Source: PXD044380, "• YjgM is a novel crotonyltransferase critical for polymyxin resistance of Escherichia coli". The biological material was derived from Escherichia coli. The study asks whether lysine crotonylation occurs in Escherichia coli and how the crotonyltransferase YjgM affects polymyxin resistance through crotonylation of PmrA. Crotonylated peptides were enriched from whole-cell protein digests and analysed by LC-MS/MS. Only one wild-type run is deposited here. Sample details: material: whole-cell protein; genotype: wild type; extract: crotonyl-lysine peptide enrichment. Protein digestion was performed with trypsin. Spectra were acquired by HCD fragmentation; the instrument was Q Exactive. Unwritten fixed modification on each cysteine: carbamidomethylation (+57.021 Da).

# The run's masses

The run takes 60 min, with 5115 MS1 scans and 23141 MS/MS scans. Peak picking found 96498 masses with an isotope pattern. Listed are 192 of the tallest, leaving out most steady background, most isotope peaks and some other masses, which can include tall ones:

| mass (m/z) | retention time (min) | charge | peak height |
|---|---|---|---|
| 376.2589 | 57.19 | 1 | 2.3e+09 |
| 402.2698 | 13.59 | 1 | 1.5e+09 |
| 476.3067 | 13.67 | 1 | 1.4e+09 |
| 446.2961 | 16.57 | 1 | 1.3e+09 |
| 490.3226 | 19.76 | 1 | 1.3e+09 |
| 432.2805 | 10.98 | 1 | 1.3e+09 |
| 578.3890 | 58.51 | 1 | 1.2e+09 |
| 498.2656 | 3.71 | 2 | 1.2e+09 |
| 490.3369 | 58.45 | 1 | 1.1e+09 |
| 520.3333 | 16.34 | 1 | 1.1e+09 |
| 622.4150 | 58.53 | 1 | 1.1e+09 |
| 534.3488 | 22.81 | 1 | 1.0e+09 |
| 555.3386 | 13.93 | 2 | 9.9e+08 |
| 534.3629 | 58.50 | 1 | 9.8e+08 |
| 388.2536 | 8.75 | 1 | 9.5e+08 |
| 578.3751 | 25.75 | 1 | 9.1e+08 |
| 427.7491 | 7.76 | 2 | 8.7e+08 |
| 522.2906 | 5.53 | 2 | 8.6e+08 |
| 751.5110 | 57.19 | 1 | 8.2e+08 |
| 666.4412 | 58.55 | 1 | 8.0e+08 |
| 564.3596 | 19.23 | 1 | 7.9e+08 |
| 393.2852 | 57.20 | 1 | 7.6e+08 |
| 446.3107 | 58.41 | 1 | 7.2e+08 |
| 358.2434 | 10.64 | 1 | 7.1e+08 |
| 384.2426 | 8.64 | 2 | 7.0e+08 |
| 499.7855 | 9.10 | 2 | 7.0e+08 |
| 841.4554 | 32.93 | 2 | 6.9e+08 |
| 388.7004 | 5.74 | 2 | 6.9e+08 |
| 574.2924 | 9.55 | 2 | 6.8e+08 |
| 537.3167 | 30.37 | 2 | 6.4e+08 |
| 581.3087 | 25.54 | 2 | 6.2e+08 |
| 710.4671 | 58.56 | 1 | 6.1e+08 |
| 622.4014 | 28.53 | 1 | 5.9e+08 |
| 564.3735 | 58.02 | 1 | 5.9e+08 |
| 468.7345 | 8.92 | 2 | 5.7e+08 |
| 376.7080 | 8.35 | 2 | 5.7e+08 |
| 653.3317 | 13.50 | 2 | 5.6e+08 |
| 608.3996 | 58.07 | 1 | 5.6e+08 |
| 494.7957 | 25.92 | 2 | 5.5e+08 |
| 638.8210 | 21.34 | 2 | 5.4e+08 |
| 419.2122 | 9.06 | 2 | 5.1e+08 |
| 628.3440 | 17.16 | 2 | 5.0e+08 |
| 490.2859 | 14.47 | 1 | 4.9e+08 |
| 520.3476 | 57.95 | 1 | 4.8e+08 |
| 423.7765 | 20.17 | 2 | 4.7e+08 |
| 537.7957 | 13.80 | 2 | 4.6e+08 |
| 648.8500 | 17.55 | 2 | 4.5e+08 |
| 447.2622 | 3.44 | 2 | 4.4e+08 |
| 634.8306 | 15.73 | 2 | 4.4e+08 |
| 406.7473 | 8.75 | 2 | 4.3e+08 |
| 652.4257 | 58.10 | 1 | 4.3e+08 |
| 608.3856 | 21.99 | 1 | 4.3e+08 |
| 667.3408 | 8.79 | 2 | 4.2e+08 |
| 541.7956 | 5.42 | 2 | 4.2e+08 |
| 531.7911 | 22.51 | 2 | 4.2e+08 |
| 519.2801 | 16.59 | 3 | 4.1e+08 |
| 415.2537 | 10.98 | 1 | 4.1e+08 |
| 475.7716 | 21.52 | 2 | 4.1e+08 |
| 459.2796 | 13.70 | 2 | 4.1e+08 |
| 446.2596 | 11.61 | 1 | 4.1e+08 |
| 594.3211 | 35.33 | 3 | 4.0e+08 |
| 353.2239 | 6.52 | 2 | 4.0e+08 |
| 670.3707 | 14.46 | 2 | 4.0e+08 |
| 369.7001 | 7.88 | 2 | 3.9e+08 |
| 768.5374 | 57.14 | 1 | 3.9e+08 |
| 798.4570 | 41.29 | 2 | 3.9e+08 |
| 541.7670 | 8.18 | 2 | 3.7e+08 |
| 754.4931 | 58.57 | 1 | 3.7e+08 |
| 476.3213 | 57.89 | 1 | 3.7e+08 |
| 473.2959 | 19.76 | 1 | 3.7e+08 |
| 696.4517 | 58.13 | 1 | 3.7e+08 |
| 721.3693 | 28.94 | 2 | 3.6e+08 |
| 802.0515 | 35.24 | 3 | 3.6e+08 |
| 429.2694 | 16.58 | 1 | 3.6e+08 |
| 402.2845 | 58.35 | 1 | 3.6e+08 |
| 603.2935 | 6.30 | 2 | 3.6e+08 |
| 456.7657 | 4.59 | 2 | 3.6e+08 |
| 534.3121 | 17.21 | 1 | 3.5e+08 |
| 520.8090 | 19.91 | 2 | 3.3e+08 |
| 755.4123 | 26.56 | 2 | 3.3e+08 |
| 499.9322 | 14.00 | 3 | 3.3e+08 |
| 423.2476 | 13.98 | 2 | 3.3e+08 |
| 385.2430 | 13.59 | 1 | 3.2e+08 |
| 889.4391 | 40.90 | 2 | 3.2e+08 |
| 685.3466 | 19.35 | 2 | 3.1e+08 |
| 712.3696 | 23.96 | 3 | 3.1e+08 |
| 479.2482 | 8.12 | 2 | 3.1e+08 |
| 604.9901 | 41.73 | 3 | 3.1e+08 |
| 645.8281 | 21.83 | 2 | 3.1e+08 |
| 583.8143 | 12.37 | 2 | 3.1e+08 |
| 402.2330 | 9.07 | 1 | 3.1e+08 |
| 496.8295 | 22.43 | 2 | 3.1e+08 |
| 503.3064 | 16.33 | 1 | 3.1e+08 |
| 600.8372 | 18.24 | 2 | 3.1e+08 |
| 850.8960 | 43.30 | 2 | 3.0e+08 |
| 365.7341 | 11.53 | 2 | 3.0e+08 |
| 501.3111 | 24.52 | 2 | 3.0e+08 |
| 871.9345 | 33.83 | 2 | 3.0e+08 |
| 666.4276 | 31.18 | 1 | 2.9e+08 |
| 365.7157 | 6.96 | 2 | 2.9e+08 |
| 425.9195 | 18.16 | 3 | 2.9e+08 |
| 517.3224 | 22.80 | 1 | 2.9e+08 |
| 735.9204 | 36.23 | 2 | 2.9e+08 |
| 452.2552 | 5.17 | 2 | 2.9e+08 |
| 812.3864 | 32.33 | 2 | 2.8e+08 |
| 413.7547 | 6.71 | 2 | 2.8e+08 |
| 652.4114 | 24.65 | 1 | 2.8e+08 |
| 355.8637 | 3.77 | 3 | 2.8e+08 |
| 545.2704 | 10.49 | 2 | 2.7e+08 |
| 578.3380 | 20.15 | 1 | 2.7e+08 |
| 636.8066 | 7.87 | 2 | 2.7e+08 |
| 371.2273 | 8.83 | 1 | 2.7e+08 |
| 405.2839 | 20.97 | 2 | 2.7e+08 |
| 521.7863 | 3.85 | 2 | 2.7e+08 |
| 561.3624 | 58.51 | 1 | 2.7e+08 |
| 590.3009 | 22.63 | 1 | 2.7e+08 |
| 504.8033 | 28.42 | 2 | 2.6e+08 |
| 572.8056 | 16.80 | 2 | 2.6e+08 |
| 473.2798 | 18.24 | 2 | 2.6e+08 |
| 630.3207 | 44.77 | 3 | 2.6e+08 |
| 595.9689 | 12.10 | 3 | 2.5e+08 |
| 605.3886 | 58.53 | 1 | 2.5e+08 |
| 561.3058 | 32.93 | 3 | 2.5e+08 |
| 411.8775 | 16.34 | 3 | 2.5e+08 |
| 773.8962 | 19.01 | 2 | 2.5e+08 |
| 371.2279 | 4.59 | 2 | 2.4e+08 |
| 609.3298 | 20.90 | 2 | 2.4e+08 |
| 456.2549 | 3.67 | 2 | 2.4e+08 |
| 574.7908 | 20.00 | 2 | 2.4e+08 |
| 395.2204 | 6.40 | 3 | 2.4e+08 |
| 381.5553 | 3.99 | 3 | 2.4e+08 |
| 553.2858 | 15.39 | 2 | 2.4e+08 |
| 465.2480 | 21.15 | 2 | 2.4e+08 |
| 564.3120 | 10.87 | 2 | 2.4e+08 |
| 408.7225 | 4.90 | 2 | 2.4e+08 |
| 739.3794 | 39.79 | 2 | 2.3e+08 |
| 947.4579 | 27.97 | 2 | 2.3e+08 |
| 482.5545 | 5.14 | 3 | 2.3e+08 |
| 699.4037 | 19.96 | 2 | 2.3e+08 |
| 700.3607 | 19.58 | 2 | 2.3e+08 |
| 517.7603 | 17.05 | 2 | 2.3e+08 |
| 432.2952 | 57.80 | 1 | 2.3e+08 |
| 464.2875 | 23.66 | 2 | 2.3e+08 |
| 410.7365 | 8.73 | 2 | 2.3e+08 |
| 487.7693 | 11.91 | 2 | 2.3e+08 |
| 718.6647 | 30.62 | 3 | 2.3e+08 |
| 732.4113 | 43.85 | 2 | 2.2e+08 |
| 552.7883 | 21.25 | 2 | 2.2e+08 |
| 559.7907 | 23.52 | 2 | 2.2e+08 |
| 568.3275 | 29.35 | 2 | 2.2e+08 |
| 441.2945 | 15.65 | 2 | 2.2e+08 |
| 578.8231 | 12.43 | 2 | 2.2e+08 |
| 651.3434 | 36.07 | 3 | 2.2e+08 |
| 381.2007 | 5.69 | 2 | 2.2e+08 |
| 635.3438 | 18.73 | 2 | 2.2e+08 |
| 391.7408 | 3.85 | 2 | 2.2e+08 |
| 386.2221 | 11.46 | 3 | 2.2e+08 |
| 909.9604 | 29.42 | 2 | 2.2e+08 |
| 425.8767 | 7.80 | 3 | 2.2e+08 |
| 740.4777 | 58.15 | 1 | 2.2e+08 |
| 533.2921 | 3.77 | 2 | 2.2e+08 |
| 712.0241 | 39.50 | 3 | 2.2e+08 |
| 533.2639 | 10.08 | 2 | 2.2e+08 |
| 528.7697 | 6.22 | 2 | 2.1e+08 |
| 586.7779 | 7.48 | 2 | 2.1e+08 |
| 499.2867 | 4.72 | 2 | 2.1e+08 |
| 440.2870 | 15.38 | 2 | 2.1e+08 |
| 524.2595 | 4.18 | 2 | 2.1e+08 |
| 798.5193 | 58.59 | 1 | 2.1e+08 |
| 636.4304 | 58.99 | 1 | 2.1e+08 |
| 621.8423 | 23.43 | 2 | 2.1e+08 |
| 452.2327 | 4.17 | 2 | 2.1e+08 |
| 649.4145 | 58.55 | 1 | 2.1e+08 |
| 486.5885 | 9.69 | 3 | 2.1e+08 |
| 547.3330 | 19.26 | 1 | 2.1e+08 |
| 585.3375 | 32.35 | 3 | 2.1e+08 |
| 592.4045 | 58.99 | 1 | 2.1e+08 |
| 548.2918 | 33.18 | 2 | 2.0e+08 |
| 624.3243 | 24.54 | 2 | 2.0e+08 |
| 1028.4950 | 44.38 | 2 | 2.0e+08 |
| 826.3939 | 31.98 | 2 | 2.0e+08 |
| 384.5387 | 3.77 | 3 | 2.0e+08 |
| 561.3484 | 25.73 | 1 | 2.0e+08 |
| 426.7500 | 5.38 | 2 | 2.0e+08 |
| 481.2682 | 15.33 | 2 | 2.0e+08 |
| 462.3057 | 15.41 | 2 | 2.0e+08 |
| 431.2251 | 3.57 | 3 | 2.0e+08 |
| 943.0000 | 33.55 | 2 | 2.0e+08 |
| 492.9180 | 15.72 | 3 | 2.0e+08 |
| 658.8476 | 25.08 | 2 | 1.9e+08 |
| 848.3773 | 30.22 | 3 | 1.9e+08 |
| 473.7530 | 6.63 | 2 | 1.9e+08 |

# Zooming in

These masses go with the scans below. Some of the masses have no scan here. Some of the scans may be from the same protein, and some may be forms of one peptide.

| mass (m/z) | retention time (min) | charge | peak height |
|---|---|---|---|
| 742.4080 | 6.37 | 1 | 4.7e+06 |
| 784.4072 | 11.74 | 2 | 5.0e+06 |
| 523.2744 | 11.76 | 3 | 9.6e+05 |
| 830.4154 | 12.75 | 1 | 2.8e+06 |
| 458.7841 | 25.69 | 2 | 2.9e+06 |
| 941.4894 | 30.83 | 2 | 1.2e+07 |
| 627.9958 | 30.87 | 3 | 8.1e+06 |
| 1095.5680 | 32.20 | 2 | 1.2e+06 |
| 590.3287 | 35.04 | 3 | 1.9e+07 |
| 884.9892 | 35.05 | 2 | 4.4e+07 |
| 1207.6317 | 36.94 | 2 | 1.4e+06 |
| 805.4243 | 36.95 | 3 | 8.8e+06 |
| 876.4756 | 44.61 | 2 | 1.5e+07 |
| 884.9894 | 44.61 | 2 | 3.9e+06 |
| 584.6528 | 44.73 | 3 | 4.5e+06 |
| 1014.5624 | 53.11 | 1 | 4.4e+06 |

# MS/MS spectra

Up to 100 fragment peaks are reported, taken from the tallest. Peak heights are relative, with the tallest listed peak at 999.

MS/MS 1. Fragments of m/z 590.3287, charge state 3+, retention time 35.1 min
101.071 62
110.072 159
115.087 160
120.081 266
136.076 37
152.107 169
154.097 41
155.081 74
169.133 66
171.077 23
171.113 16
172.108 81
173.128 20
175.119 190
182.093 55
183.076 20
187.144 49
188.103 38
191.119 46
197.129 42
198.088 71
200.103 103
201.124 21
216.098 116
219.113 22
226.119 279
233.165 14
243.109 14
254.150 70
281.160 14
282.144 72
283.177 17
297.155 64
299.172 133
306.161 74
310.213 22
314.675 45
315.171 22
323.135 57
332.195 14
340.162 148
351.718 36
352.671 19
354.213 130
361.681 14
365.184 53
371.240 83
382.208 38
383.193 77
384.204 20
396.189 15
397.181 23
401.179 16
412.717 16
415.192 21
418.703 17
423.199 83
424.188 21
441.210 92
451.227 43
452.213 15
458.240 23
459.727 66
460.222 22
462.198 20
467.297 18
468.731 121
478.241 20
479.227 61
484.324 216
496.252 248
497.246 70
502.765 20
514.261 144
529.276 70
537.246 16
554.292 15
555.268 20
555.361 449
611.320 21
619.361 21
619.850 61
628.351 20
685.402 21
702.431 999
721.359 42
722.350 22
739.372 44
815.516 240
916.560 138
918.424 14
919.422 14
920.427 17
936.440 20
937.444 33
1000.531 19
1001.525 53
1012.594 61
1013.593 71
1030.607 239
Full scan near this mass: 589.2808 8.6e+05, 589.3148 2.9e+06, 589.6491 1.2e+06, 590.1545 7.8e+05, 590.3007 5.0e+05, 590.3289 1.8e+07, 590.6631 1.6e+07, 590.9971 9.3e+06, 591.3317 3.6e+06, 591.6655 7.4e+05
Proposed peptide: QAVTNPQNTLFAIK[Crotonyl]R
ID confidence: very high
From: Chaperone protein DnaK (dnaK, P0A6Z0)
Matched peaks: {"101.071": "a1", "120.081": "imm(F)", "171.113": "internal AV", "172.108": "a2", "173.128": "internal VT-CO", "175.119": "y1", "182.093": "b2-H2O", "183.076": "b2-NH3", "188.103": "internal TN-CO", "191.119": "internal FA-CO", "198.088": "internal TN-H2O", "200.103": "b2", "201.124": "internal VT", "216.098": "internal TN", "219.113": "internal FA", "226.119": "internal PQ", "243.109": "internal QN", "281.160": "b3-H2O", "282.144": "b3-NH3", "299.172": "b3", "310.213": "internal IK[Crotonyl]", "332.195": "internal LFA", "340.162": "internal NPQ", "351.718": "y5^2", "354.213": "y2-NH3", "371.240": "y2", "382.208": "b4-H2O", "383.193": "b4-NH3", "441.210": "internal TNPQ", "467.297": "y3-NH3", "484.324": "y3", "496.252": "b5-H2O", "514.261": "b5", "554.292": "internal PQNTL", "555.361": "y4", "611.320": "b6", "619.361": "y10-H2O^2", "619.850": "y10-NH3^2", "685.402": "y5-NH3", "702.431": "y5", "721.359": "b7-H2O", "722.350": "b7-NH3", "739.372": "b7", "815.516": "y6", "916.560": "y7", "937.444": "b9-NH3", "1012.594": "y8-H2O", "1013.593": "y8-H2O+i", "1030.607": "y8"}

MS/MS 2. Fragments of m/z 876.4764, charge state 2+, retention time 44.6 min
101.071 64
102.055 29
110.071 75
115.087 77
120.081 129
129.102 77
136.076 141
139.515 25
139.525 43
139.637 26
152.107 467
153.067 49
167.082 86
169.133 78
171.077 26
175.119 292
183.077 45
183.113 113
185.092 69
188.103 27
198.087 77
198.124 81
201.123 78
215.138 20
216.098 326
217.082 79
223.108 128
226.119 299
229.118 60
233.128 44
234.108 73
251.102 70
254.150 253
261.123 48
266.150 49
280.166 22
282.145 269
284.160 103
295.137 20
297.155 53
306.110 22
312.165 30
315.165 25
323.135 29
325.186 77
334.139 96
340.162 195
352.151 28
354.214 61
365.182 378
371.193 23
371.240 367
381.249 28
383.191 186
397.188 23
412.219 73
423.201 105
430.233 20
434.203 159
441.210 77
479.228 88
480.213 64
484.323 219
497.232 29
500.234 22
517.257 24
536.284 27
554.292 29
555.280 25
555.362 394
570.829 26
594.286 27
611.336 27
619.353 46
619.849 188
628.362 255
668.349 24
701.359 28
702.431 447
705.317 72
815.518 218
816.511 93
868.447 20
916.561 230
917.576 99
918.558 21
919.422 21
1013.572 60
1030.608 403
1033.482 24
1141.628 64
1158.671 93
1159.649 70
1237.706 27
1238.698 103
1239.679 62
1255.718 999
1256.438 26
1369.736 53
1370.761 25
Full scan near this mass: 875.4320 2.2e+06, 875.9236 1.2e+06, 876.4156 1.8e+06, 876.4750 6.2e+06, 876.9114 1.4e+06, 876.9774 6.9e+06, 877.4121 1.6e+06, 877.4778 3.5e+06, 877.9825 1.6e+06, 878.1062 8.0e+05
Compared with scan 1, this peptide measures about 17.03 Da lighter. Shared peaks include that scan's y1, y2, y3, y4, y5, y6, y7 and y8. Shifted by that mass: that scan's b2 to 183.077, b3 to 282.145, b5 to 497.232, b6 to 594.286.
Proposed peptide: [Gln->pyro-Glu]-QAVTNPQNTLFAIK[Crotonyl]R
ID confidence: very high
From: Chaperone protein DnaK (dnaK, P0A6Z0)
Matched peaks: {"101.071": "imm(Q)", "120.081": "imm(F)", "175.119": "y1", "183.077": "b2", "183.113": "internal VT-H2O", "188.103": "internal TN-CO", "198.087": "internal TN-H2O", "198.124": "internal PQ-CO", "201.123": "internal VT", "215.138": "internal TL", "216.098": "internal TN", "226.119": "internal PQ", "254.150": "a3", "282.145": "b3", "297.155": "internal VTN-H2O", "315.165": "internal VTN", "340.162": "internal NPQ", "354.214": "y2-NH3", "365.182": "b4-H2O", "371.240": "y2", "381.249": "internal AIK[Crotonyl]", "383.191": "b4", "412.219": "internal VTNP", "441.210": "internal TNPQ", "479.228": "b5-H2O", "480.213": "b5-NH3", "484.323": "y3", "497.232": "b5", "554.292": "internal PQNTL", "555.362": "y4", "570.829": "y9-H2O^2", "594.286": "b6", "619.353": "y10-H2O^2", "619.849": "y10-NH3^2", "628.362": "y10^2", "701.359": "internal PQNTLF", "702.431": "y5", "705.317": "b7-NH3", "815.518": "y6", "916.561": "y7", "919.422": "b9-H2O", "1013.572": "y8-NH3", "1030.608": "y8", "1033.482": "b10-NH3", "1141.628": "y9-NH3", "1158.671": "y9", "1237.706": "y10-H2O", "1238.698": "y10-NH3", "1255.718": "y10"}

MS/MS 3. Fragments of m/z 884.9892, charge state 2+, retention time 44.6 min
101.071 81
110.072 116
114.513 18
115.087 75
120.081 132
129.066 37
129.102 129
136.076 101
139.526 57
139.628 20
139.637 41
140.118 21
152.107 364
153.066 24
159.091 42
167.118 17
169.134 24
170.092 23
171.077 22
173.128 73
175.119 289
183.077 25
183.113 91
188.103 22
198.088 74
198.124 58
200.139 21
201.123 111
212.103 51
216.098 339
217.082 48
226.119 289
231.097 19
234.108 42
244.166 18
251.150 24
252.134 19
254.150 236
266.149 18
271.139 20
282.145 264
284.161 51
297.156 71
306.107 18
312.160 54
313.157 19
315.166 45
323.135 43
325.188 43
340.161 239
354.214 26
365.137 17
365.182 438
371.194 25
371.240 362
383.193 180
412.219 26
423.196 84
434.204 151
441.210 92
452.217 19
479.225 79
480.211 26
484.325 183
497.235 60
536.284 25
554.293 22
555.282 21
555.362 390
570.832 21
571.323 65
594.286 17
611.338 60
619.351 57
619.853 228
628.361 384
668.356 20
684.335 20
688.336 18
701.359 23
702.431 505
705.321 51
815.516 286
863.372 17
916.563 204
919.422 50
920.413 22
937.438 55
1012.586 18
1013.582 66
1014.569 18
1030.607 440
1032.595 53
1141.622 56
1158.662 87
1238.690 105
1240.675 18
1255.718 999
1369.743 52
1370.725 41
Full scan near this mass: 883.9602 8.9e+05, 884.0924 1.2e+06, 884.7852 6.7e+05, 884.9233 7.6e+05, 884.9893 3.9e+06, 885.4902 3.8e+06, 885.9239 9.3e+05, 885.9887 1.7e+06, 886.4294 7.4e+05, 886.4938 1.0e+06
Same neutral mass as scan 1, in a different charge state, but 10 min later. Shared peaks include that scan's y1, y2, y3, y4, y5, y6, y7 and y8.
Proposed peptide: QAVTNPQNTLFAIK[Crotonyl]R
ID confidence: very high
From: Chaperone protein DnaK (dnaK, P0A6Z0)
Matched peaks: {"101.071": "a1", "120.081": "imm(F)", "173.128": "internal VT-CO", "175.119": "y1", "183.077": "b2-NH3", "183.113": "internal VT-H2O", "188.103": "internal TN-CO", "198.088": "internal TN-H2O", "198.124": "internal PQ-CO", "201.123": "internal VT", "212.103": "internal NP", "216.098": "internal TN", "226.119": "internal PQ", "282.145": "b3-NH3", "297.156": "internal VTN-H2O", "315.166": "internal VTN", "340.161": "internal NPQ", "354.214": "y2-NH3", "371.240": "y2", "383.193": "b4-NH3", "412.219": "internal VTNP", "441.210": "internal TNPQ", "484.325": "y3", "497.235": "b5-NH3", "554.293": "internal PQNTL", "555.362": "y4", "570.832": "y9-H2O^2", "571.323": "y9-NH3^2", "594.286": "b6-NH3", "619.351": "y10-H2O^2", "619.853": "y10-NH3^2", "628.361": "y10^2", "701.359": "internal PQNTLF", "702.431": "y5", "815.516": "y6", "916.563": "y7", "937.438": "b9-NH3", "1012.586": "y8-H2O", "1013.582": "y8-NH3", "1030.607": "y8", "1158.662": "y9", "1238.690": "y10-NH3", "1255.718": "y10"}

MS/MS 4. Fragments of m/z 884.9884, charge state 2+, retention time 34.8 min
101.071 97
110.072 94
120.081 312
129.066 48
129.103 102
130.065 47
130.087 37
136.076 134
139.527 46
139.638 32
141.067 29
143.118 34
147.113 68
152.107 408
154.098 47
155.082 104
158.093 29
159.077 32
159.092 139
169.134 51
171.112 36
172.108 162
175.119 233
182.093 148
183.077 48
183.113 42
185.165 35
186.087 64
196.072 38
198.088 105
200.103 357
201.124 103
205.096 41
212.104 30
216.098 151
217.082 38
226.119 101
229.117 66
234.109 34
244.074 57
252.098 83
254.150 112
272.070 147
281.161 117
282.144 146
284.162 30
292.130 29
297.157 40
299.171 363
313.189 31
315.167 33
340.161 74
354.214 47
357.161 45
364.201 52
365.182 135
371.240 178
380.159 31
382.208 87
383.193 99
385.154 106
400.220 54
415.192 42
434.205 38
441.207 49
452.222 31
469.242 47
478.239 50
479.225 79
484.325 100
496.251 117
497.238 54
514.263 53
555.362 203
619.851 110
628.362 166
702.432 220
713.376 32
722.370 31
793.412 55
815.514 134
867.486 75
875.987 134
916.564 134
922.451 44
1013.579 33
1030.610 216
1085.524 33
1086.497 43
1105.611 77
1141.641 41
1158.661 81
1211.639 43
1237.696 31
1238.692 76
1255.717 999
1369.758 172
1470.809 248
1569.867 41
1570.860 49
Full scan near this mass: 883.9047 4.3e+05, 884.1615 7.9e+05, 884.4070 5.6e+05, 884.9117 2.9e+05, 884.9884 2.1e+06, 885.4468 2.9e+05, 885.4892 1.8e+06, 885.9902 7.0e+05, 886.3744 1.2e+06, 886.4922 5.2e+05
The same precursor as scan 3, but 10 min earlier. Shared peaks include that scan's y4, y5, y6, y7, y8, y9, y10 and y10^2.
Proposed peptide: QAVTNPQNTLFAIK[Crotonyl]R
ID confidence: very high
From: Chaperone protein DnaK (dnaK, P0A6Z0)
Matched peaks: {"101.071": "a1", "120.081": "imm(F)", "143.118": "internal AV-CO", "158.093": "y1-NH3", "171.112": "internal AV", "172.108": "a2", "175.119": "y1", "182.093": "b2-H2O", "183.077": "b2-NH3", "183.113": "internal VT-H2O", "198.088": "internal TN-H2O", "200.103": "b2", "201.124": "internal VT", "212.104": "internal NP", "216.098": "internal TN", "226.119": "internal PQ", "281.161": "b3-H2O", "282.144": "b3-NH3", "297.157": "internal VTN-H2O", "299.171": "b3", "315.167": "internal VTN", "340.161": "internal NPQ", "354.214": "y2-NH3", "371.240": "y2", "382.208": "b4-H2O", "383.193": "b4-NH3", "400.220": "b4", "441.207": "internal TNPQ", "484.325": "y3", "496.251": "b5-H2O", "497.238": "b5-NH3", "514.263": "b5", "555.362": "y4", "619.851": "y10-NH3^2", "628.362": "y10^2", "702.432": "y5", "815.514": "y6", "875.987": "prec-H2O^2", "916.564": "y7", "1013.579": "y8-NH3", "1030.610": "y8", "1141.641": "y9-NH3", "1158.661": "y9", "1237.696": "y10-H2O", "1238.692": "y10-NH3", "1255.717": "y10", "1369.758": "y11", "1470.809": "y12", "1569.867": "y13", "1570.860": "y13+i"}

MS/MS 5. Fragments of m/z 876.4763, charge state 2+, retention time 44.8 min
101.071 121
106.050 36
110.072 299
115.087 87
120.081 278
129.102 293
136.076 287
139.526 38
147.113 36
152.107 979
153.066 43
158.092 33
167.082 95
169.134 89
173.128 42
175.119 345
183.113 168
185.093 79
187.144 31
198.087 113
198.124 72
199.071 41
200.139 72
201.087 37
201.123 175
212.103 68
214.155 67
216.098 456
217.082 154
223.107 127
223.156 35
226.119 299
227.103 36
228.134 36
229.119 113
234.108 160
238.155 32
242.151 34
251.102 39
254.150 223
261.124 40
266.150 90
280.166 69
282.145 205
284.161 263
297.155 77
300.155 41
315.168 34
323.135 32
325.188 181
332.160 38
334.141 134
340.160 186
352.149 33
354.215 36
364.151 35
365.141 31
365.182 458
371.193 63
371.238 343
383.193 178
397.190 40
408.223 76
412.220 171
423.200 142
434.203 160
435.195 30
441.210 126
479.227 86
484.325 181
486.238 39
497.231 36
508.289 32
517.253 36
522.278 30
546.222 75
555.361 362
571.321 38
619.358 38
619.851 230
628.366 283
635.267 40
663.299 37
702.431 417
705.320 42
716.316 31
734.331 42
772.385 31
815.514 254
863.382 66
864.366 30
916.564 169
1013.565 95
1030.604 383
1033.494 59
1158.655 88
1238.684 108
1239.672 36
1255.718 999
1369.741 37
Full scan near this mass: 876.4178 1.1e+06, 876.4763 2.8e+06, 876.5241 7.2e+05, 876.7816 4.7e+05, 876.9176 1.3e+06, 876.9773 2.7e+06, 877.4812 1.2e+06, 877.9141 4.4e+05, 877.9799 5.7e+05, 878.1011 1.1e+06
Same precursor as scan 2 and at about the same time. Shared peaks include scan 2's y4, y5, y6, y7, y8, y9, y10 and y10^2.
Proposed peptide: [Gln->pyro-Glu]-QAVTNPQNTLFAIK[Crotonyl]R
ID confidence: very high
From: Chaperone protein DnaK (dnaK, P0A6Z0)
Matched peaks: {"101.071": "imm(Q)", "120.081": "imm(F)", "158.092": "y1-NH3", "173.128": "internal VT-CO", "175.119": "y1", "183.113": "internal VT-H2O", "198.087": "internal TN-H2O", "198.124": "internal PQ-CO", "201.123": "internal VT", "212.103": "internal NP", "216.098": "internal TN", "226.119": "internal PQ", "254.150": "a3", "282.145": "b3", "297.155": "internal VTN-H2O", "315.168": "internal VTN", "340.160": "internal NPQ", "354.215": "y2-NH3", "365.182": "b4-H2O", "371.238": "y2", "383.193": "b4", "412.220": "internal VTNP", "441.210": "internal TNPQ", "479.227": "b5-H2O", "484.325": "y3", "497.231": "b5", "555.361": "y4", "571.321": "y9-NH3^2", "619.358": "y10-H2O^2", "619.851": "y10-NH3^2", "628.366": "y10^2", "702.431": "y5", "705.320": "b7-NH3", "815.514": "y6", "916.564": "y7", "1030.604": "y8", "1033.494": "b10-NH3", "1158.655": "y9", "1238.684": "y10-NH3", "1255.718": "y10"}

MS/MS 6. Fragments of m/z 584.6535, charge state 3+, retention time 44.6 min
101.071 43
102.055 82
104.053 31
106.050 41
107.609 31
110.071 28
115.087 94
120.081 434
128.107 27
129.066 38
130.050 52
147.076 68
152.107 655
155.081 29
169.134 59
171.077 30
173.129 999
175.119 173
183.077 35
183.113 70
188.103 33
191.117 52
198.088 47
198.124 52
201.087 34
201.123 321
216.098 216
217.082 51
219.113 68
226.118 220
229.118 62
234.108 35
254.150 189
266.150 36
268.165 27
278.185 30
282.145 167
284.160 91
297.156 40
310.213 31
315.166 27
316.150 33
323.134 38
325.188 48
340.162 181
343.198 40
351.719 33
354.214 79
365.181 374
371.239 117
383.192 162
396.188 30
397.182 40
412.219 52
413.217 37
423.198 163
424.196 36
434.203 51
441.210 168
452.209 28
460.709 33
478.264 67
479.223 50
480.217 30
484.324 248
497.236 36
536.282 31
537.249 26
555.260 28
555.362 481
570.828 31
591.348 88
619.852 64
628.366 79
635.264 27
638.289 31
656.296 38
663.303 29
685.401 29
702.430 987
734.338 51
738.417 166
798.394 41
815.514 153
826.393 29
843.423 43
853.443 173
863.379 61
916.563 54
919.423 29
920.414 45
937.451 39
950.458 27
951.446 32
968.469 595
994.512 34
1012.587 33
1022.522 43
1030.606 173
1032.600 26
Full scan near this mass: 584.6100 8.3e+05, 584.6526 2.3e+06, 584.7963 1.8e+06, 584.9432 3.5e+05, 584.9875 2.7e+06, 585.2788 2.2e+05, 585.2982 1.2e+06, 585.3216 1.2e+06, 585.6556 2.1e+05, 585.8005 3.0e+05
Same neutral mass as scan 2, at another charge and at about the same time. The peaks in common include scan 2's y2, y3, y4, y5, y6, y7, y8 and y10^2.
Proposed peptide: [Gln->pyro-Glu]-QAVTNPQNTLFAIK[Crotonyl]R
ID confidence: very high
From: Chaperone protein DnaK (dnaK, P0A6Z0)
Matched peaks: {"101.071": "imm(Q)", "120.081": "imm(F)", "155.081": "a2", "173.129": "internal VT-CO", "175.119": "y1", "183.077": "b2", "183.113": "internal VT-H2O", "188.103": "internal TN-CO", "191.117": "internal FA-CO", "198.088": "internal TN-H2O", "198.124": "internal PQ-CO", "201.123": "internal VT", "216.098": "internal TN", "219.113": "internal FA", "226.118": "internal PQ", "254.150": "a3", "278.185": "y4^2", "282.145": "b3", "297.156": "internal VTN-H2O", "310.213": "internal IK[Crotonyl]", "315.166": "internal VTN", "340.162": "internal NPQ", "351.719": "y5^2", "354.214": "y2-NH3", "365.181": "b4-H2O", "371.239": "y2", "383.192": "b4", "412.219": "internal VTNP", "441.210": "internal TNPQ", "479.223": "b5-H2O", "484.324": "y3", "497.236": "b5", "555.362": "y4", "570.828": "y9-H2O^2", "619.852": "y10-NH3^2", "628.366": "y10^2", "685.401": "y5-NH3", "702.430": "y5", "815.514": "y6", "916.563": "y7", "919.423": "b9-H2O", "920.414": "b9-NH3", "1012.587": "y8-H2O", "1030.606": "y8"}

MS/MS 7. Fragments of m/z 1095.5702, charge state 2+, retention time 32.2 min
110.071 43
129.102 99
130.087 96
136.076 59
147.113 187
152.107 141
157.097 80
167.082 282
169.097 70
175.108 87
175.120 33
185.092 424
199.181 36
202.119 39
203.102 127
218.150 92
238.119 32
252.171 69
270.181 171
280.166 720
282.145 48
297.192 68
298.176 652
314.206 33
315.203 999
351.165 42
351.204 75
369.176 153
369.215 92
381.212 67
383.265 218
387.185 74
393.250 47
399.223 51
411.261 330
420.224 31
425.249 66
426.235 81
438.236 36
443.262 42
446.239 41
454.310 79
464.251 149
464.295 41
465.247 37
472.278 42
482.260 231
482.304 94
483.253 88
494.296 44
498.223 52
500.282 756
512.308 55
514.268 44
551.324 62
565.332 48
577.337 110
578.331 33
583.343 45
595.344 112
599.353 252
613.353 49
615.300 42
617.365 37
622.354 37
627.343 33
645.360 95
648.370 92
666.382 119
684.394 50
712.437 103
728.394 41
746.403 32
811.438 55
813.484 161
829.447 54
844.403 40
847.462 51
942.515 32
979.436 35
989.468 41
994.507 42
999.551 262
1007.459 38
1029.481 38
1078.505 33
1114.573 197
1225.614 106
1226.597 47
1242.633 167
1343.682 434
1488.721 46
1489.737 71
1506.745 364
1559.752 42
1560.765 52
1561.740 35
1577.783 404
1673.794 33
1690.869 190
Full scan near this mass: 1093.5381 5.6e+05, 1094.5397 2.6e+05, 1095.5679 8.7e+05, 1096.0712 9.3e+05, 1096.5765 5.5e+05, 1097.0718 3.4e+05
Proposed peptide: TTPSIIAYTQDGETLVGQPAK
ID confidence: very high
From: Chaperone protein DnaK (dnaK, P0A6Z0)
Matched peaks: {"129.102": "y1-H2O", "130.087": "y1-NH3", "136.076": "imm(Y)", "147.113": "y1", "157.097": "internal VG", "169.097": "internal PA", "175.108": "a2", "185.092": "b2-H2O", "203.102": "b2", "218.150": "y2", "270.181": "internal LVG", "282.145": "b3-H2O", "297.192": "y3-H2O", "298.176": "y3-NH3", "314.206": "internal SII", "315.203": "y3", "369.176": "b4-H2O", "387.185": "b4", "399.223": "internal TPSI", "411.261": "internal PSII", "425.249": "y4-H2O", "426.235": "y4-NH3", "443.262": "y4", "482.260": "b5-H2O", "483.253": "y5-NH3", "500.282": "y5", "595.344": "b6-H2O", "599.353": "y6", "613.353": "b6", "645.360": "internal PSIIAY", "666.382": "b7-H2O", "684.394": "b7", "712.437": "y7", "813.484": "y8", "829.447": "b8-H2O", "847.462": "b8", "999.551": "y10", "1114.573": "y11", "1225.614": "y12-NH3", "1242.633": "y12", "1343.682": "y13", "1488.721": "y14-H2O", "1506.745": "y14", "1560.765": "y15-NH3", "1577.783": "y15", "1690.869": "b16"}

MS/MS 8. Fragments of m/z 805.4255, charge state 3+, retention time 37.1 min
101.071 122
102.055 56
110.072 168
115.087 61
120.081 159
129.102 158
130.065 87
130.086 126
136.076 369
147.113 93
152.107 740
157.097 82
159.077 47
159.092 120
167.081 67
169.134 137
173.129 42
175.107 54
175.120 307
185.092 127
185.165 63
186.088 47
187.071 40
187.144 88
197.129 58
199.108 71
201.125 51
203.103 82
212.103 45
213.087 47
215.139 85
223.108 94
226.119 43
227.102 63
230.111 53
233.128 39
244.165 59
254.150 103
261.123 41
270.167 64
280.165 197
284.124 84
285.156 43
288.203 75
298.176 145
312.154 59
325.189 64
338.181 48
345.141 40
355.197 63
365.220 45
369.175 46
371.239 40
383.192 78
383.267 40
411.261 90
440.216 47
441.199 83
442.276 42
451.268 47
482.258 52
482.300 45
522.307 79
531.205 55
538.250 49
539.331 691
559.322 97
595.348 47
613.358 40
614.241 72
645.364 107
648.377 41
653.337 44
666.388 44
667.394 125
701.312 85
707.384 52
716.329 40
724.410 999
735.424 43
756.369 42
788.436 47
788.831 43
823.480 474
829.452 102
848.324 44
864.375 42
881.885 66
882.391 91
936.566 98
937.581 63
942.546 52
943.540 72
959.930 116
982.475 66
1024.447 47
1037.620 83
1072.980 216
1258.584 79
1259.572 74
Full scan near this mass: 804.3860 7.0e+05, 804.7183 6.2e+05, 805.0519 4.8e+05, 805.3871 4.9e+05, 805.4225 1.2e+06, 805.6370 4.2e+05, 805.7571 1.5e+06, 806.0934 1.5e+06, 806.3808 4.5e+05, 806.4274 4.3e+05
Compared with scan 7, the neutral mass is about 224.13 Da heavier. Recurring here: that scan's b2 and b6. Moved by the same mass: scan 7's y1 to 371.239 (y2 here), y2 to 442.276 (y3 here), y3 to 539.331 (y4 here), y4 to 667.394 (y5 here), y5 to 724.410 (y6 here).
Proposed peptide: TTPSIIAYTQDGETLVGQPAK[Crotonyl]R
ID confidence: very high
From: Chaperone protein DnaK (dnaK, P0A6Z0)
Matched peaks: {"101.071": "imm(Q)", "102.055": "imm(E)", "136.076": "imm(Y)", "175.107": "a2", "175.120": "y1", "185.092": "b2-H2O", "203.103": "b2", "270.167": "y4^2", "280.165": "internal PSI-H2O", "285.156": "internal VGQ", "298.176": "internal PSI", "345.141": "internal TQD", "365.220": "internal PAK[Crotonyl]", "369.175": "b4-H2O", "371.239": "y2", "411.261": "internal PSII", "442.276": "y3", "482.258": "b5-H2O", "482.300": "internal PSIIA", "522.307": "y4-NH3", "539.331": "y4", "595.348": "b6-H2O", "613.358": "b6", "645.364": "internal PSIIAY", "666.388": "b7-H2O", "667.394": "y5", "707.384": "y6-NH3", "724.410": "y6", "823.480": "y7", "829.452": "b8-H2O", "936.566": "y8", "1037.620": "y9"}

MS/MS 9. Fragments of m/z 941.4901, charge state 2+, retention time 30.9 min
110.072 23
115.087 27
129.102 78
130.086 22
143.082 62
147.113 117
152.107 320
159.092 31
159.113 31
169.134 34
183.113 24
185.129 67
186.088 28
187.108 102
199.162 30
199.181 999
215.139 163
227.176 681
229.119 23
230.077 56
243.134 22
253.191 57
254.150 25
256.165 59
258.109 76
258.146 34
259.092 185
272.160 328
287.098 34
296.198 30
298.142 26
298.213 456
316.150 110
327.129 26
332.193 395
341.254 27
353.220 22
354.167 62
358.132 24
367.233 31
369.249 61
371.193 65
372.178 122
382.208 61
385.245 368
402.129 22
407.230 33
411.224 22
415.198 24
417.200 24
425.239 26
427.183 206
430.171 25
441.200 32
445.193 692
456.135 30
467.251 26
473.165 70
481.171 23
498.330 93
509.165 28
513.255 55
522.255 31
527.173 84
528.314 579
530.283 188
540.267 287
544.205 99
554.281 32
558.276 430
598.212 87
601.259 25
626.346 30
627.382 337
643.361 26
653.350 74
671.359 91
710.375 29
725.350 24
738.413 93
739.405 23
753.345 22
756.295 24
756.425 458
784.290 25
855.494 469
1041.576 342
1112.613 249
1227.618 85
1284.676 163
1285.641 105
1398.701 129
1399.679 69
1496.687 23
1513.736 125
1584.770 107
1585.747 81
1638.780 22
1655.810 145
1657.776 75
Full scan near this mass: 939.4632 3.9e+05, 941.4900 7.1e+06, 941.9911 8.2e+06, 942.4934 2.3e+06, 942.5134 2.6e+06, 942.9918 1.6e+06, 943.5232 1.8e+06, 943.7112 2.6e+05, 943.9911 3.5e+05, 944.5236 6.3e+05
Proposed peptide: IIAADNGDAWVEVK[Crotonyl]GQK
ID confidence: very high
From: Chaperone protein DnaK (dnaK, P0A6Z0)
Matched peaks: {"115.087": "internal AA-CO", "129.102": "y1-H2O", "130.086": "y1-NH3", "143.082": "internal AA", "147.113": "y1", "159.092": "imm(W)", "185.129": "internal IA", "186.088": "internal GQ", "199.181": "a2", "227.176": "b2", "229.119": "internal VE", "230.077": "internal DN", "254.150": "internal K[Crotonyl]G", "256.165": "internal IAA", "258.109": "internal AAD", "258.146": "y2-NH3", "287.098": "internal DNG", "296.198": "internal VK[Crotonyl]", "298.213": "b3", "332.193": "y3", "341.254": "a4", "353.220": "internal VK[Crotonyl]G", "369.249": "b4", "371.193": "internal IAAD", "382.208": "internal K[Crotonyl]GQ", "402.129": "internal DNGD", "407.230": "internal EVK[Crotonyl]-H2O", "415.198": "internal WVE", "425.239": "internal EVK[Crotonyl]", "430.171": "internal GDAW", "528.314": "y4", "627.382": "y5", "738.413": "y6-H2O", "739.405": "y6-NH3", "753.345": "b8-NH3", "756.425": "y6", "855.494": "y7", "1041.576": "y8", "1112.613": "y9", "1398.701": "y12", "1513.736": "y13", "1584.770": "y14", "1638.780": "y15-NH3", "1655.810": "y15"}

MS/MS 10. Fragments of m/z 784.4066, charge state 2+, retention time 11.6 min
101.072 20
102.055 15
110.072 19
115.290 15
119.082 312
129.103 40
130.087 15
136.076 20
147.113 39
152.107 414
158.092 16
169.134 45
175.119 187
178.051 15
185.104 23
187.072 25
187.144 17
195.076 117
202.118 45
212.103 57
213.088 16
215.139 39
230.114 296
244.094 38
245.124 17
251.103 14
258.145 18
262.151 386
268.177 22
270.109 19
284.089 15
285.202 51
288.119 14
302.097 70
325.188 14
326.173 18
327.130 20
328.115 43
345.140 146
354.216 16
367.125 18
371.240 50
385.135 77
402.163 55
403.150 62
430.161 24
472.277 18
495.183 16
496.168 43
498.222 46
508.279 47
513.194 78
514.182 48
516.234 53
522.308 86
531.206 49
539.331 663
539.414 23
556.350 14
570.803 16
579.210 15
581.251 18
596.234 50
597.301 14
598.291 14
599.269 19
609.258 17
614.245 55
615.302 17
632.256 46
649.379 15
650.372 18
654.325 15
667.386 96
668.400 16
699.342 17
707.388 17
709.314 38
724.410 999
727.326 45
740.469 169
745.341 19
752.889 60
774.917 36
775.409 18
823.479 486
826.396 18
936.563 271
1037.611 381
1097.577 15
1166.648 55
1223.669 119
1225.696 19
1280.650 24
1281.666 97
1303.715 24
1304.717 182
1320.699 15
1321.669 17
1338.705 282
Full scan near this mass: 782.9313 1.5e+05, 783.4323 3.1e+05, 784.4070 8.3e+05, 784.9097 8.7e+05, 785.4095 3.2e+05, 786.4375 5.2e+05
Compared with scan 8, the neutral mass is about 846.46 Da lighter. The peaks in common include that scan's y1, y2, y4, y5, y6, y7, y8 and y9.
Proposed peptide: TQDGETLVGQPAK[Crotonyl]R
ID confidence: high
From: Chaperone protein DnaK (dnaK, P0A6Z0)
Matched peaks: {"101.072": "imm(Q)", "102.055": "imm(E)", "158.092": "y1-NH3", "175.119": "y1", "187.072": "internal GE", "187.144": "internal TL-CO", "202.118": "a2", "212.103": "b2-H2O", "213.088": "b2-NH3", "215.139": "internal TL", "230.114": "b2", "244.094": "internal QD", "270.109": "internal GET-H2O", "284.089": "internal DGE-H2O", "288.119": "internal GET", "302.097": "internal DGE", "327.130": "b3-H2O", "328.115": "b3-NH3", "345.140": "b3", "354.216": "y2-NH3", "371.240": "y2", "385.135": "b4-NH3", "402.163": "b4", "513.194": "b5-H2O", "514.182": "b5-NH3", "522.308": "y4-NH3", "531.206": "b5", "539.331": "y4", "614.245": "b6-H2O", "632.256": "b6", "667.386": "y5", "707.388": "y6-NH3", "724.410": "y6", "727.326": "b7-H2O", "745.341": "b7", "775.409": "prec-H2O^2", "823.479": "y7", "826.396": "b8-H2O", "936.563": "y8", "1037.611": "y9", "1166.648": "y10", "1223.669": "y11", "1320.699": "y12-H2O", "1321.669": "y12-NH3", "1338.705": "y12"}

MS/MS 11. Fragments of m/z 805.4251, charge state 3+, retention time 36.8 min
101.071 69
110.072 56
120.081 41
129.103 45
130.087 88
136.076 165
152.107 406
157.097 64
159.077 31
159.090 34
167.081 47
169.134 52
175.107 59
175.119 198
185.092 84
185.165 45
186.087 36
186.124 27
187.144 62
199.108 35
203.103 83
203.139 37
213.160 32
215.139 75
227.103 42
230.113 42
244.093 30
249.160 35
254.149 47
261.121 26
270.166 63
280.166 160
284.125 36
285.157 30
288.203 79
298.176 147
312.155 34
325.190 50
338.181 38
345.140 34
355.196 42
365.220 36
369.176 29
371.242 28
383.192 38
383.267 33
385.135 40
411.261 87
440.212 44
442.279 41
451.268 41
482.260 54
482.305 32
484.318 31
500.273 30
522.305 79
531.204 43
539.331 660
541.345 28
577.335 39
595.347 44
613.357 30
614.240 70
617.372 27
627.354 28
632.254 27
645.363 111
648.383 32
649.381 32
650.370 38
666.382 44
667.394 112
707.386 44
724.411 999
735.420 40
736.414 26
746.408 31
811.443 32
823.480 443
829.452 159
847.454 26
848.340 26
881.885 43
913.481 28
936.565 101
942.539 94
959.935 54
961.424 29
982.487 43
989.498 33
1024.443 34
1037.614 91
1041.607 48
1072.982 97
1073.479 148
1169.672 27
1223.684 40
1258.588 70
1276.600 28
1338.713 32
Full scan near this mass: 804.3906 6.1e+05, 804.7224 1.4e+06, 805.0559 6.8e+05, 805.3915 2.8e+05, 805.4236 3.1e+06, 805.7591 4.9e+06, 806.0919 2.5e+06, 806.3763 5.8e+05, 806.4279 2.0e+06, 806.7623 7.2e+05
The same precursor as scan 8 and at about the same time. Shared peaks include scan 8's y3, y4, y4^2, y5, y6, y7, y8 and y9.
Proposed peptide: TTPSIIAYTQDGETLVGQPAK[Crotonyl]R
ID confidence: very high
From: Chaperone protein DnaK (dnaK, P0A6Z0)
Matched peaks: {"101.071": "imm(Q)", "129.103": "internal VG-CO", "136.076": "imm(Y)", "157.097": "internal VG", "175.107": "a2", "175.119": "y1", "185.092": "b2-H2O", "185.165": "internal LV-CO", "186.087": "internal GQ", "186.124": "y2^2", "187.144": "internal TL-CO", "199.108": "internal TP", "203.103": "b2", "213.160": "internal LV", "215.139": "internal TL", "230.113": "internal TQ", "244.093": "internal QD", "270.166": "y4^2", "280.166": "internal PSI-H2O", "285.157": "internal VGQ", "298.176": "internal PSI", "345.140": "internal TQD", "365.220": "internal PAK[Crotonyl]", "369.176": "b4-H2O", "371.242": "y2", "411.261": "internal PSII", "442.279": "y3", "482.260": "b5-H2O", "500.273": "b5", "522.305": "y4-NH3", "539.331": "y4", "595.347": "b6-H2O", "613.357": "b6", "645.363": "internal PSIIAY", "650.370": "y5-NH3", "666.382": "b7-H2O", "667.394": "y5", "707.386": "y6-NH3", "724.411": "y6", "823.480": "y7", "829.452": "b8-H2O", "847.454": "b8", "936.565": "y8", "1037.614": "y9", "1223.684": "y11", "1338.713": "y12"}

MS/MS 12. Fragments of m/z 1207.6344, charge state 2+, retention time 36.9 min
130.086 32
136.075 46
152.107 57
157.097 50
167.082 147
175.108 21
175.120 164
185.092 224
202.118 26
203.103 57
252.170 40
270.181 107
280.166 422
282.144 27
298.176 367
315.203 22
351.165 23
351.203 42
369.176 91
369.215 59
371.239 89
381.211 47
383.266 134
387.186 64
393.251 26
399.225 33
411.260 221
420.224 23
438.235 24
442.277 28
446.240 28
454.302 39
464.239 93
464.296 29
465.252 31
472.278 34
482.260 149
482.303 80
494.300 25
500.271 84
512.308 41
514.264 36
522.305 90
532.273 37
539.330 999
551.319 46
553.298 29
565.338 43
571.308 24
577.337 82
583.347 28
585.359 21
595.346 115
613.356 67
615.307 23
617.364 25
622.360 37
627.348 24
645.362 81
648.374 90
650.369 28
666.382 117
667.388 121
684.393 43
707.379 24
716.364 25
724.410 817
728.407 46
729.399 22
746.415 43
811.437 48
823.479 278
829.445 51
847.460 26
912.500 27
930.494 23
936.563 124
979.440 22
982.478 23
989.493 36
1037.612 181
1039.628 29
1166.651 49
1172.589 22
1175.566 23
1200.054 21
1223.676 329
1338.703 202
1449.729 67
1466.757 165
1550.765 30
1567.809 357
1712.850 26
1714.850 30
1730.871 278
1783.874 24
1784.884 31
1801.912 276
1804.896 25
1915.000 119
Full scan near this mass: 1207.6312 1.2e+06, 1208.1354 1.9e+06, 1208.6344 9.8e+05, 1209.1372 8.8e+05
Same neutral mass as scan 8, at another charge and at about the same time. Recurring here: scan 8's y2, y3, y4, y5, y6, y7, y8 and y9.
Proposed peptide: TTPSIIAYTQDGETLVGQPAK[Crotonyl]R
ID confidence: very high
From: Chaperone protein DnaK (dnaK, P0A6Z0)
Matched peaks: {"136.075": "imm(Y)", "157.097": "internal VG", "175.108": "a2", "175.120": "y1", "185.092": "b2-H2O", "203.103": "b2", "270.181": "internal LVG", "280.166": "internal PSI-H2O", "282.144": "b3-H2O", "298.176": "internal PSI", "369.176": "b4-H2O", "371.239": "y2", "387.186": "b4", "399.225": "internal TPSI", "411.260": "internal PSII", "442.277": "y3", "472.278": "a5", "482.260": "b5-H2O", "500.271": "b5", "522.305": "y4-NH3", "539.330": "y4", "585.359": "a6", "595.346": "b6-H2O", "613.356": "b6", "645.362": "internal PSIIAY", "650.369": "y5-NH3", "666.382": "b7-H2O", "667.388": "y5", "684.393": "b7", "707.379": "y6-NH3", "724.410": "y6", "823.479": "y7", "829.445": "b8-H2O", "847.460": "b8", "930.494": "b9-H2O", "936.563": "y8", "1037.612": "y9", "1166.651": "y10", "1223.676": "y11", "1338.703": "y12", "1449.729": "y13-NH3", "1466.757": "y13", "1567.809": "y14", "1712.850": "y15-H2O", "1730.871": "y15", "1784.884": "y16-NH3", "1801.912": "y16", "1915.000": "y17"}

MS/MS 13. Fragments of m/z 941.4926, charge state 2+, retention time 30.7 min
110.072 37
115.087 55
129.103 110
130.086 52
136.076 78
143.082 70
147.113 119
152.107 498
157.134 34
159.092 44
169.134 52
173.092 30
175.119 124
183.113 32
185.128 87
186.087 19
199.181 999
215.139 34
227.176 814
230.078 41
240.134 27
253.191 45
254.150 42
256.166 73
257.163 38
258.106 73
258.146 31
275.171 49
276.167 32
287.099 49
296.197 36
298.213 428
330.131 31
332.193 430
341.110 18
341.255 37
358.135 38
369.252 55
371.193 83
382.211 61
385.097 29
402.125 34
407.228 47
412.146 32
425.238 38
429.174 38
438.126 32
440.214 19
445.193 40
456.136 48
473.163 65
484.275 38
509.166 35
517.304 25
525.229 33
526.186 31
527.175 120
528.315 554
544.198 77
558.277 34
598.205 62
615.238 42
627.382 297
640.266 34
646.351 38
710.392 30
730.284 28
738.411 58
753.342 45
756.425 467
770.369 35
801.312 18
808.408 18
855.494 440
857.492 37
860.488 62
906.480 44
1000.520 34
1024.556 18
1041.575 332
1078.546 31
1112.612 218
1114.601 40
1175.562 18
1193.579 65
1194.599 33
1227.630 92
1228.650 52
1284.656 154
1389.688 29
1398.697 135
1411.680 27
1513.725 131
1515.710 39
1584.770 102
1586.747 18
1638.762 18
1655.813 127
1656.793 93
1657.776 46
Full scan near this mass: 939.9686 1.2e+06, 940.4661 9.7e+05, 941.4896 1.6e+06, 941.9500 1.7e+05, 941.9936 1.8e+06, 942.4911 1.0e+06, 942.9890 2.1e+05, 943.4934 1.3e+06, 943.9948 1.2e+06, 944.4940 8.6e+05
Same precursor as scan 9 and at about the same time. Shared peaks include scan 9's y6, y7, y8, y9, y12, y13, y14 and y15.
Proposed peptide: IIAADNGDAWVEVK[Crotonyl]GQK
ID confidence: very high
From: Chaperone protein DnaK (dnaK, P0A6Z0)
Matched peaks: {"115.087": "internal AA-CO", "129.103": "y1-H2O", "130.086": "y1-NH3", "143.082": "internal AA", "147.113": "y1", "157.134": "internal IA-CO", "159.092": "imm(W)", "185.128": "internal IA", "186.087": "internal GQ", "199.181": "a2", "227.176": "b2", "230.078": "internal DN", "254.150": "internal K[Crotonyl]G", "256.166": "internal IAA", "257.163": "y2-H2O", "258.106": "internal AAD", "258.146": "y2-NH3", "275.171": "y2", "287.099": "internal DNG", "296.197": "internal VK[Crotonyl]", "298.213": "b3", "332.193": "y3", "341.255": "a4", "358.135": "internal ADNG", "369.252": "b4", "371.193": "internal IAAD", "382.211": "internal K[Crotonyl]GQ", "402.125": "internal DNGD", "407.228": "internal EVK[Crotonyl]-H2O", "425.238": "internal EVK[Crotonyl]", "484.275": "b5", "528.315": "y4", "627.382": "y5", "738.411": "y6-H2O", "753.342": "b8-NH3", "756.425": "y6", "770.369": "b8", "855.494": "y7", "1024.556": "y8-NH3", "1041.575": "y8", "1112.612": "y9", "1227.630": "y10", "1284.656": "y11", "1398.697": "y12", "1513.725": "y13", "1584.770": "y14", "1655.813": "y15"}

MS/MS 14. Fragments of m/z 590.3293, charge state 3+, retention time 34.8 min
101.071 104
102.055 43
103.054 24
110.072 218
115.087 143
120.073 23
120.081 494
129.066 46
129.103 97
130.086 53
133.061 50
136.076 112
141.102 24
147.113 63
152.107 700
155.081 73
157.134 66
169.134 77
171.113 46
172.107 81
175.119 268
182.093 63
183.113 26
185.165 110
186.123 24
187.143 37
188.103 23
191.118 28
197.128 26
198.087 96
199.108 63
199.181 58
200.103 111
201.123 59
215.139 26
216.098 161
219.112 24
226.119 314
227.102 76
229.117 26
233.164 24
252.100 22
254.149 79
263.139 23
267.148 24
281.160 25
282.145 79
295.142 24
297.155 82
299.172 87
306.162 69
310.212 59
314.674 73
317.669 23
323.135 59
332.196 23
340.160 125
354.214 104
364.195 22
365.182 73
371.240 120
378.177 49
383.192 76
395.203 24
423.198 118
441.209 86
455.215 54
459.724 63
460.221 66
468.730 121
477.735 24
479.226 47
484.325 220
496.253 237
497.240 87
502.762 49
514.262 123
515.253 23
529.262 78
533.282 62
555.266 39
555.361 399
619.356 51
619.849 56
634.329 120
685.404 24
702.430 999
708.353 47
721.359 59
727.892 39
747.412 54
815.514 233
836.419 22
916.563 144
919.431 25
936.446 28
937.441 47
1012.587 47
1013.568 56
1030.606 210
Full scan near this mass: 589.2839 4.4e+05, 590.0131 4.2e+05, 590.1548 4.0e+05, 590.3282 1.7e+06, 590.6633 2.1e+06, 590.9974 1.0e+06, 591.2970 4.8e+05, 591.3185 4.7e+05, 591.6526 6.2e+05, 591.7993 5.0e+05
The same precursor as scan 1 and at about the same time. Shared peaks include that scan's y1, y2, y3, y4, y5, y6, y7 and y8.
Proposed peptide: QAVTNPQNTLFAIK[Crotonyl]R
ID confidence: very high
From: Chaperone protein DnaK (dnaK, P0A6Z0)
Matched peaks: {"101.071": "a1", "120.081": "imm(F)", "171.113": "internal AV", "172.107": "a2", "175.119": "y1", "182.093": "b2-H2O", "183.113": "internal VT-H2O", "186.123": "y2^2", "187.143": "internal TL-CO", "188.103": "internal TN-CO", "191.118": "internal FA-CO", "197.128": "internal TL-H2O", "198.087": "internal TN-H2O", "200.103": "b2", "201.123": "internal VT", "215.139": "internal TL", "216.098": "internal TN", "219.112": "internal FA", "226.119": "internal PQ", "281.160": "b3-H2O", "282.145": "b3-NH3", "299.172": "b3", "310.212": "internal IK[Crotonyl]", "332.196": "internal LFA", "340.160": "internal NPQ", "354.214": "y2-NH3", "371.240": "y2", "383.192": "b4-NH3", "441.209": "internal TNPQ", "484.325": "y3", "496.253": "b5-H2O", "497.240": "b5-NH3", "514.262": "b5", "555.361": "y4", "619.356": "y10-H2O^2", "619.849": "y10-NH3^2", "685.404": "y5-NH3", "702.430": "y5", "721.359": "b7-H2O", "815.514": "y6", "916.563": "y7", "936.446": "b9-H2O", "937.441": "b9-NH3", "1012.587": "y8-H2O", "1030.606": "y8"}

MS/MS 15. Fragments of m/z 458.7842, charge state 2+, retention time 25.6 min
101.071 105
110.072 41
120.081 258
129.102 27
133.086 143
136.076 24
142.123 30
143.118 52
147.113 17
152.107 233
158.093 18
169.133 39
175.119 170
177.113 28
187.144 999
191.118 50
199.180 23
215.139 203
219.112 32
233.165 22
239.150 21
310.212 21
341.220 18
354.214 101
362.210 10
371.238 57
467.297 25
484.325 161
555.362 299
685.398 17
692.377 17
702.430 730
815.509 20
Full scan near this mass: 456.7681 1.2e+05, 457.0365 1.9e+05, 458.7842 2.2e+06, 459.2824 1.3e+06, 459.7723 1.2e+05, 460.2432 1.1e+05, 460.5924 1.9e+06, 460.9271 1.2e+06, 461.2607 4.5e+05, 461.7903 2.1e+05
Against scan 4, this peptide measures about 852.41 Da lighter. The peaks in common include that scan's y1, y2, y3, y4, y5 and y6.
Proposed peptide: TLFAIK[Crotonyl]R
ID confidence: high
From: Chaperone protein DnaK (dnaK, P0A6Z0)
Matched peaks: {"120.081": "imm(F)", "158.093": "y1-NH3", "175.119": "y1", "187.144": "a2", "191.118": "internal FA-CO", "215.139": "b2", "219.112": "internal FA", "310.212": "internal IK[Crotonyl]", "354.214": "y2-NH3", "362.210": "b3", "371.238": "y2", "467.297": "y3-NH3", "484.325": "y3", "555.362": "y4", "685.398": "y5-NH3", "702.430": "y5", "815.509": "y6"}

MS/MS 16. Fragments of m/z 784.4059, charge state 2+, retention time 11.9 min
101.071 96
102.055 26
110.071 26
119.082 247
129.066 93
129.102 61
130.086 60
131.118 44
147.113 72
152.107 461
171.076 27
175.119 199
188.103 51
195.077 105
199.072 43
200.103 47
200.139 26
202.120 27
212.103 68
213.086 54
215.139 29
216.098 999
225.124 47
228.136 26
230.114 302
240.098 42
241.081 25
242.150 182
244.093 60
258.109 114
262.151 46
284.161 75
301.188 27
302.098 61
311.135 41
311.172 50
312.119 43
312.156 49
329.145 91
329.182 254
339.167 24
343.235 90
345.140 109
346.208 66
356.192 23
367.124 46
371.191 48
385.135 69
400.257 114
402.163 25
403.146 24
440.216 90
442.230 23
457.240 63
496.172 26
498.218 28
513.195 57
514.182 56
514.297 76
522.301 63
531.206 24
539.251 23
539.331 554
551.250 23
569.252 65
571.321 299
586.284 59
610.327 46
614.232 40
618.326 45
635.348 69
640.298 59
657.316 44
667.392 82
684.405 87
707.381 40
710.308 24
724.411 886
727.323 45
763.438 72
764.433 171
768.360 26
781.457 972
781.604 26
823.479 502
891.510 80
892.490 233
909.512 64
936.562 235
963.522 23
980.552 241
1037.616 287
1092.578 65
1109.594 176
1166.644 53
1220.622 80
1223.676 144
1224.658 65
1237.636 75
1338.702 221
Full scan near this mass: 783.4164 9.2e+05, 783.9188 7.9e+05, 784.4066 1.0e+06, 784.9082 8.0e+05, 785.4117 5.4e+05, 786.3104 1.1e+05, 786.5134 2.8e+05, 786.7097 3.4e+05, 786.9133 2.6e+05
Same precursor as scan 10 and at about the same time. Shared peaks include scan 10's y5, y6, y7, y8, y9, y10, y11 and y12.
Proposed peptide: TQDGETLVGQPAK[Crotonyl]R
ID confidence: high
From: Chaperone protein DnaK (dnaK, P0A6Z0)
Matched peaks: {"101.071": "imm(Q)", "102.055": "imm(E)", "175.119": "y1", "202.120": "a2", "212.103": "b2-H2O", "213.086": "b2-NH3", "230.114": "b2", "302.098": "internal DGE", "345.140": "b3", "385.135": "b4-NH3", "402.163": "b4", "403.146": "internal DGET", "513.195": "b5-H2O", "514.182": "b5-NH3", "522.301": "y4-NH3", "531.206": "b5", "539.331": "y4", "667.392": "y5", "707.381": "y6-NH3", "724.411": "y6", "727.323": "b7-H2O", "823.479": "y7", "936.562": "y8", "1037.616": "y9", "1166.644": "y10", "1223.676": "y11", "1338.702": "y12"}

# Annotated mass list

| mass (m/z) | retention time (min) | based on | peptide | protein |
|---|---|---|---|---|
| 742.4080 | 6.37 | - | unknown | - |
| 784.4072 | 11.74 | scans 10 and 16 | TQDGETLVGQPAK[Crotonyl]R | dnaK |
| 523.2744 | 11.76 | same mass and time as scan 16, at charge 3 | TQDGETLVGQPAK[Crotonyl]R | dnaK |
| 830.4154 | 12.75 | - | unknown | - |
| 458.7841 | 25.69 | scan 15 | TLFAIK[Crotonyl]R | dnaK |
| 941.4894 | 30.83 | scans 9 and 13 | IIAADNGDAWVEVK[Crotonyl]GQK | dnaK |
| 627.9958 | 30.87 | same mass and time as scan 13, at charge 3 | IIAADNGDAWVEVK[Crotonyl]GQK | dnaK |
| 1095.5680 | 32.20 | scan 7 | TTPSIIAYTQDGETLVGQPAK | dnaK |
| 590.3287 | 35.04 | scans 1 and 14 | QAVTNPQNTLFAIK[Crotonyl]R | dnaK |
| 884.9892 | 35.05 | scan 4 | QAVTNPQNTLFAIK[Crotonyl]R | dnaK |
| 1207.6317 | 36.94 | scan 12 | TTPSIIAYTQDGETLVGQPAK[Crotonyl]R | dnaK |
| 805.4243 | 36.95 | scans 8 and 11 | TTPSIIAYTQDGETLVGQPAK[Crotonyl]R | dnaK |
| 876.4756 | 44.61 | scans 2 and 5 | [Gln->pyro-Glu]-QAVTNPQNTLFAIK[Crotonyl]R | dnaK |
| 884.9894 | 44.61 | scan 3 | QAVTNPQNTLFAIK[Crotonyl]R | dnaK |
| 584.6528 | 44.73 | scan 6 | [Gln->pyro-Glu]-QAVTNPQNTLFAIK[Crotonyl]R | dnaK |
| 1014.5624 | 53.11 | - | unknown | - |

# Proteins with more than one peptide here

- Scans 1, 2, 3, 4, 5, 6, 7, 8, 9, 10, 11, 12, 13, 14, 15 and 16: 6 peptides of Chaperone protein DnaK (dnaK, P0A6Z0). These scans cover residues 35-71 and 93-109 of its 638 residues.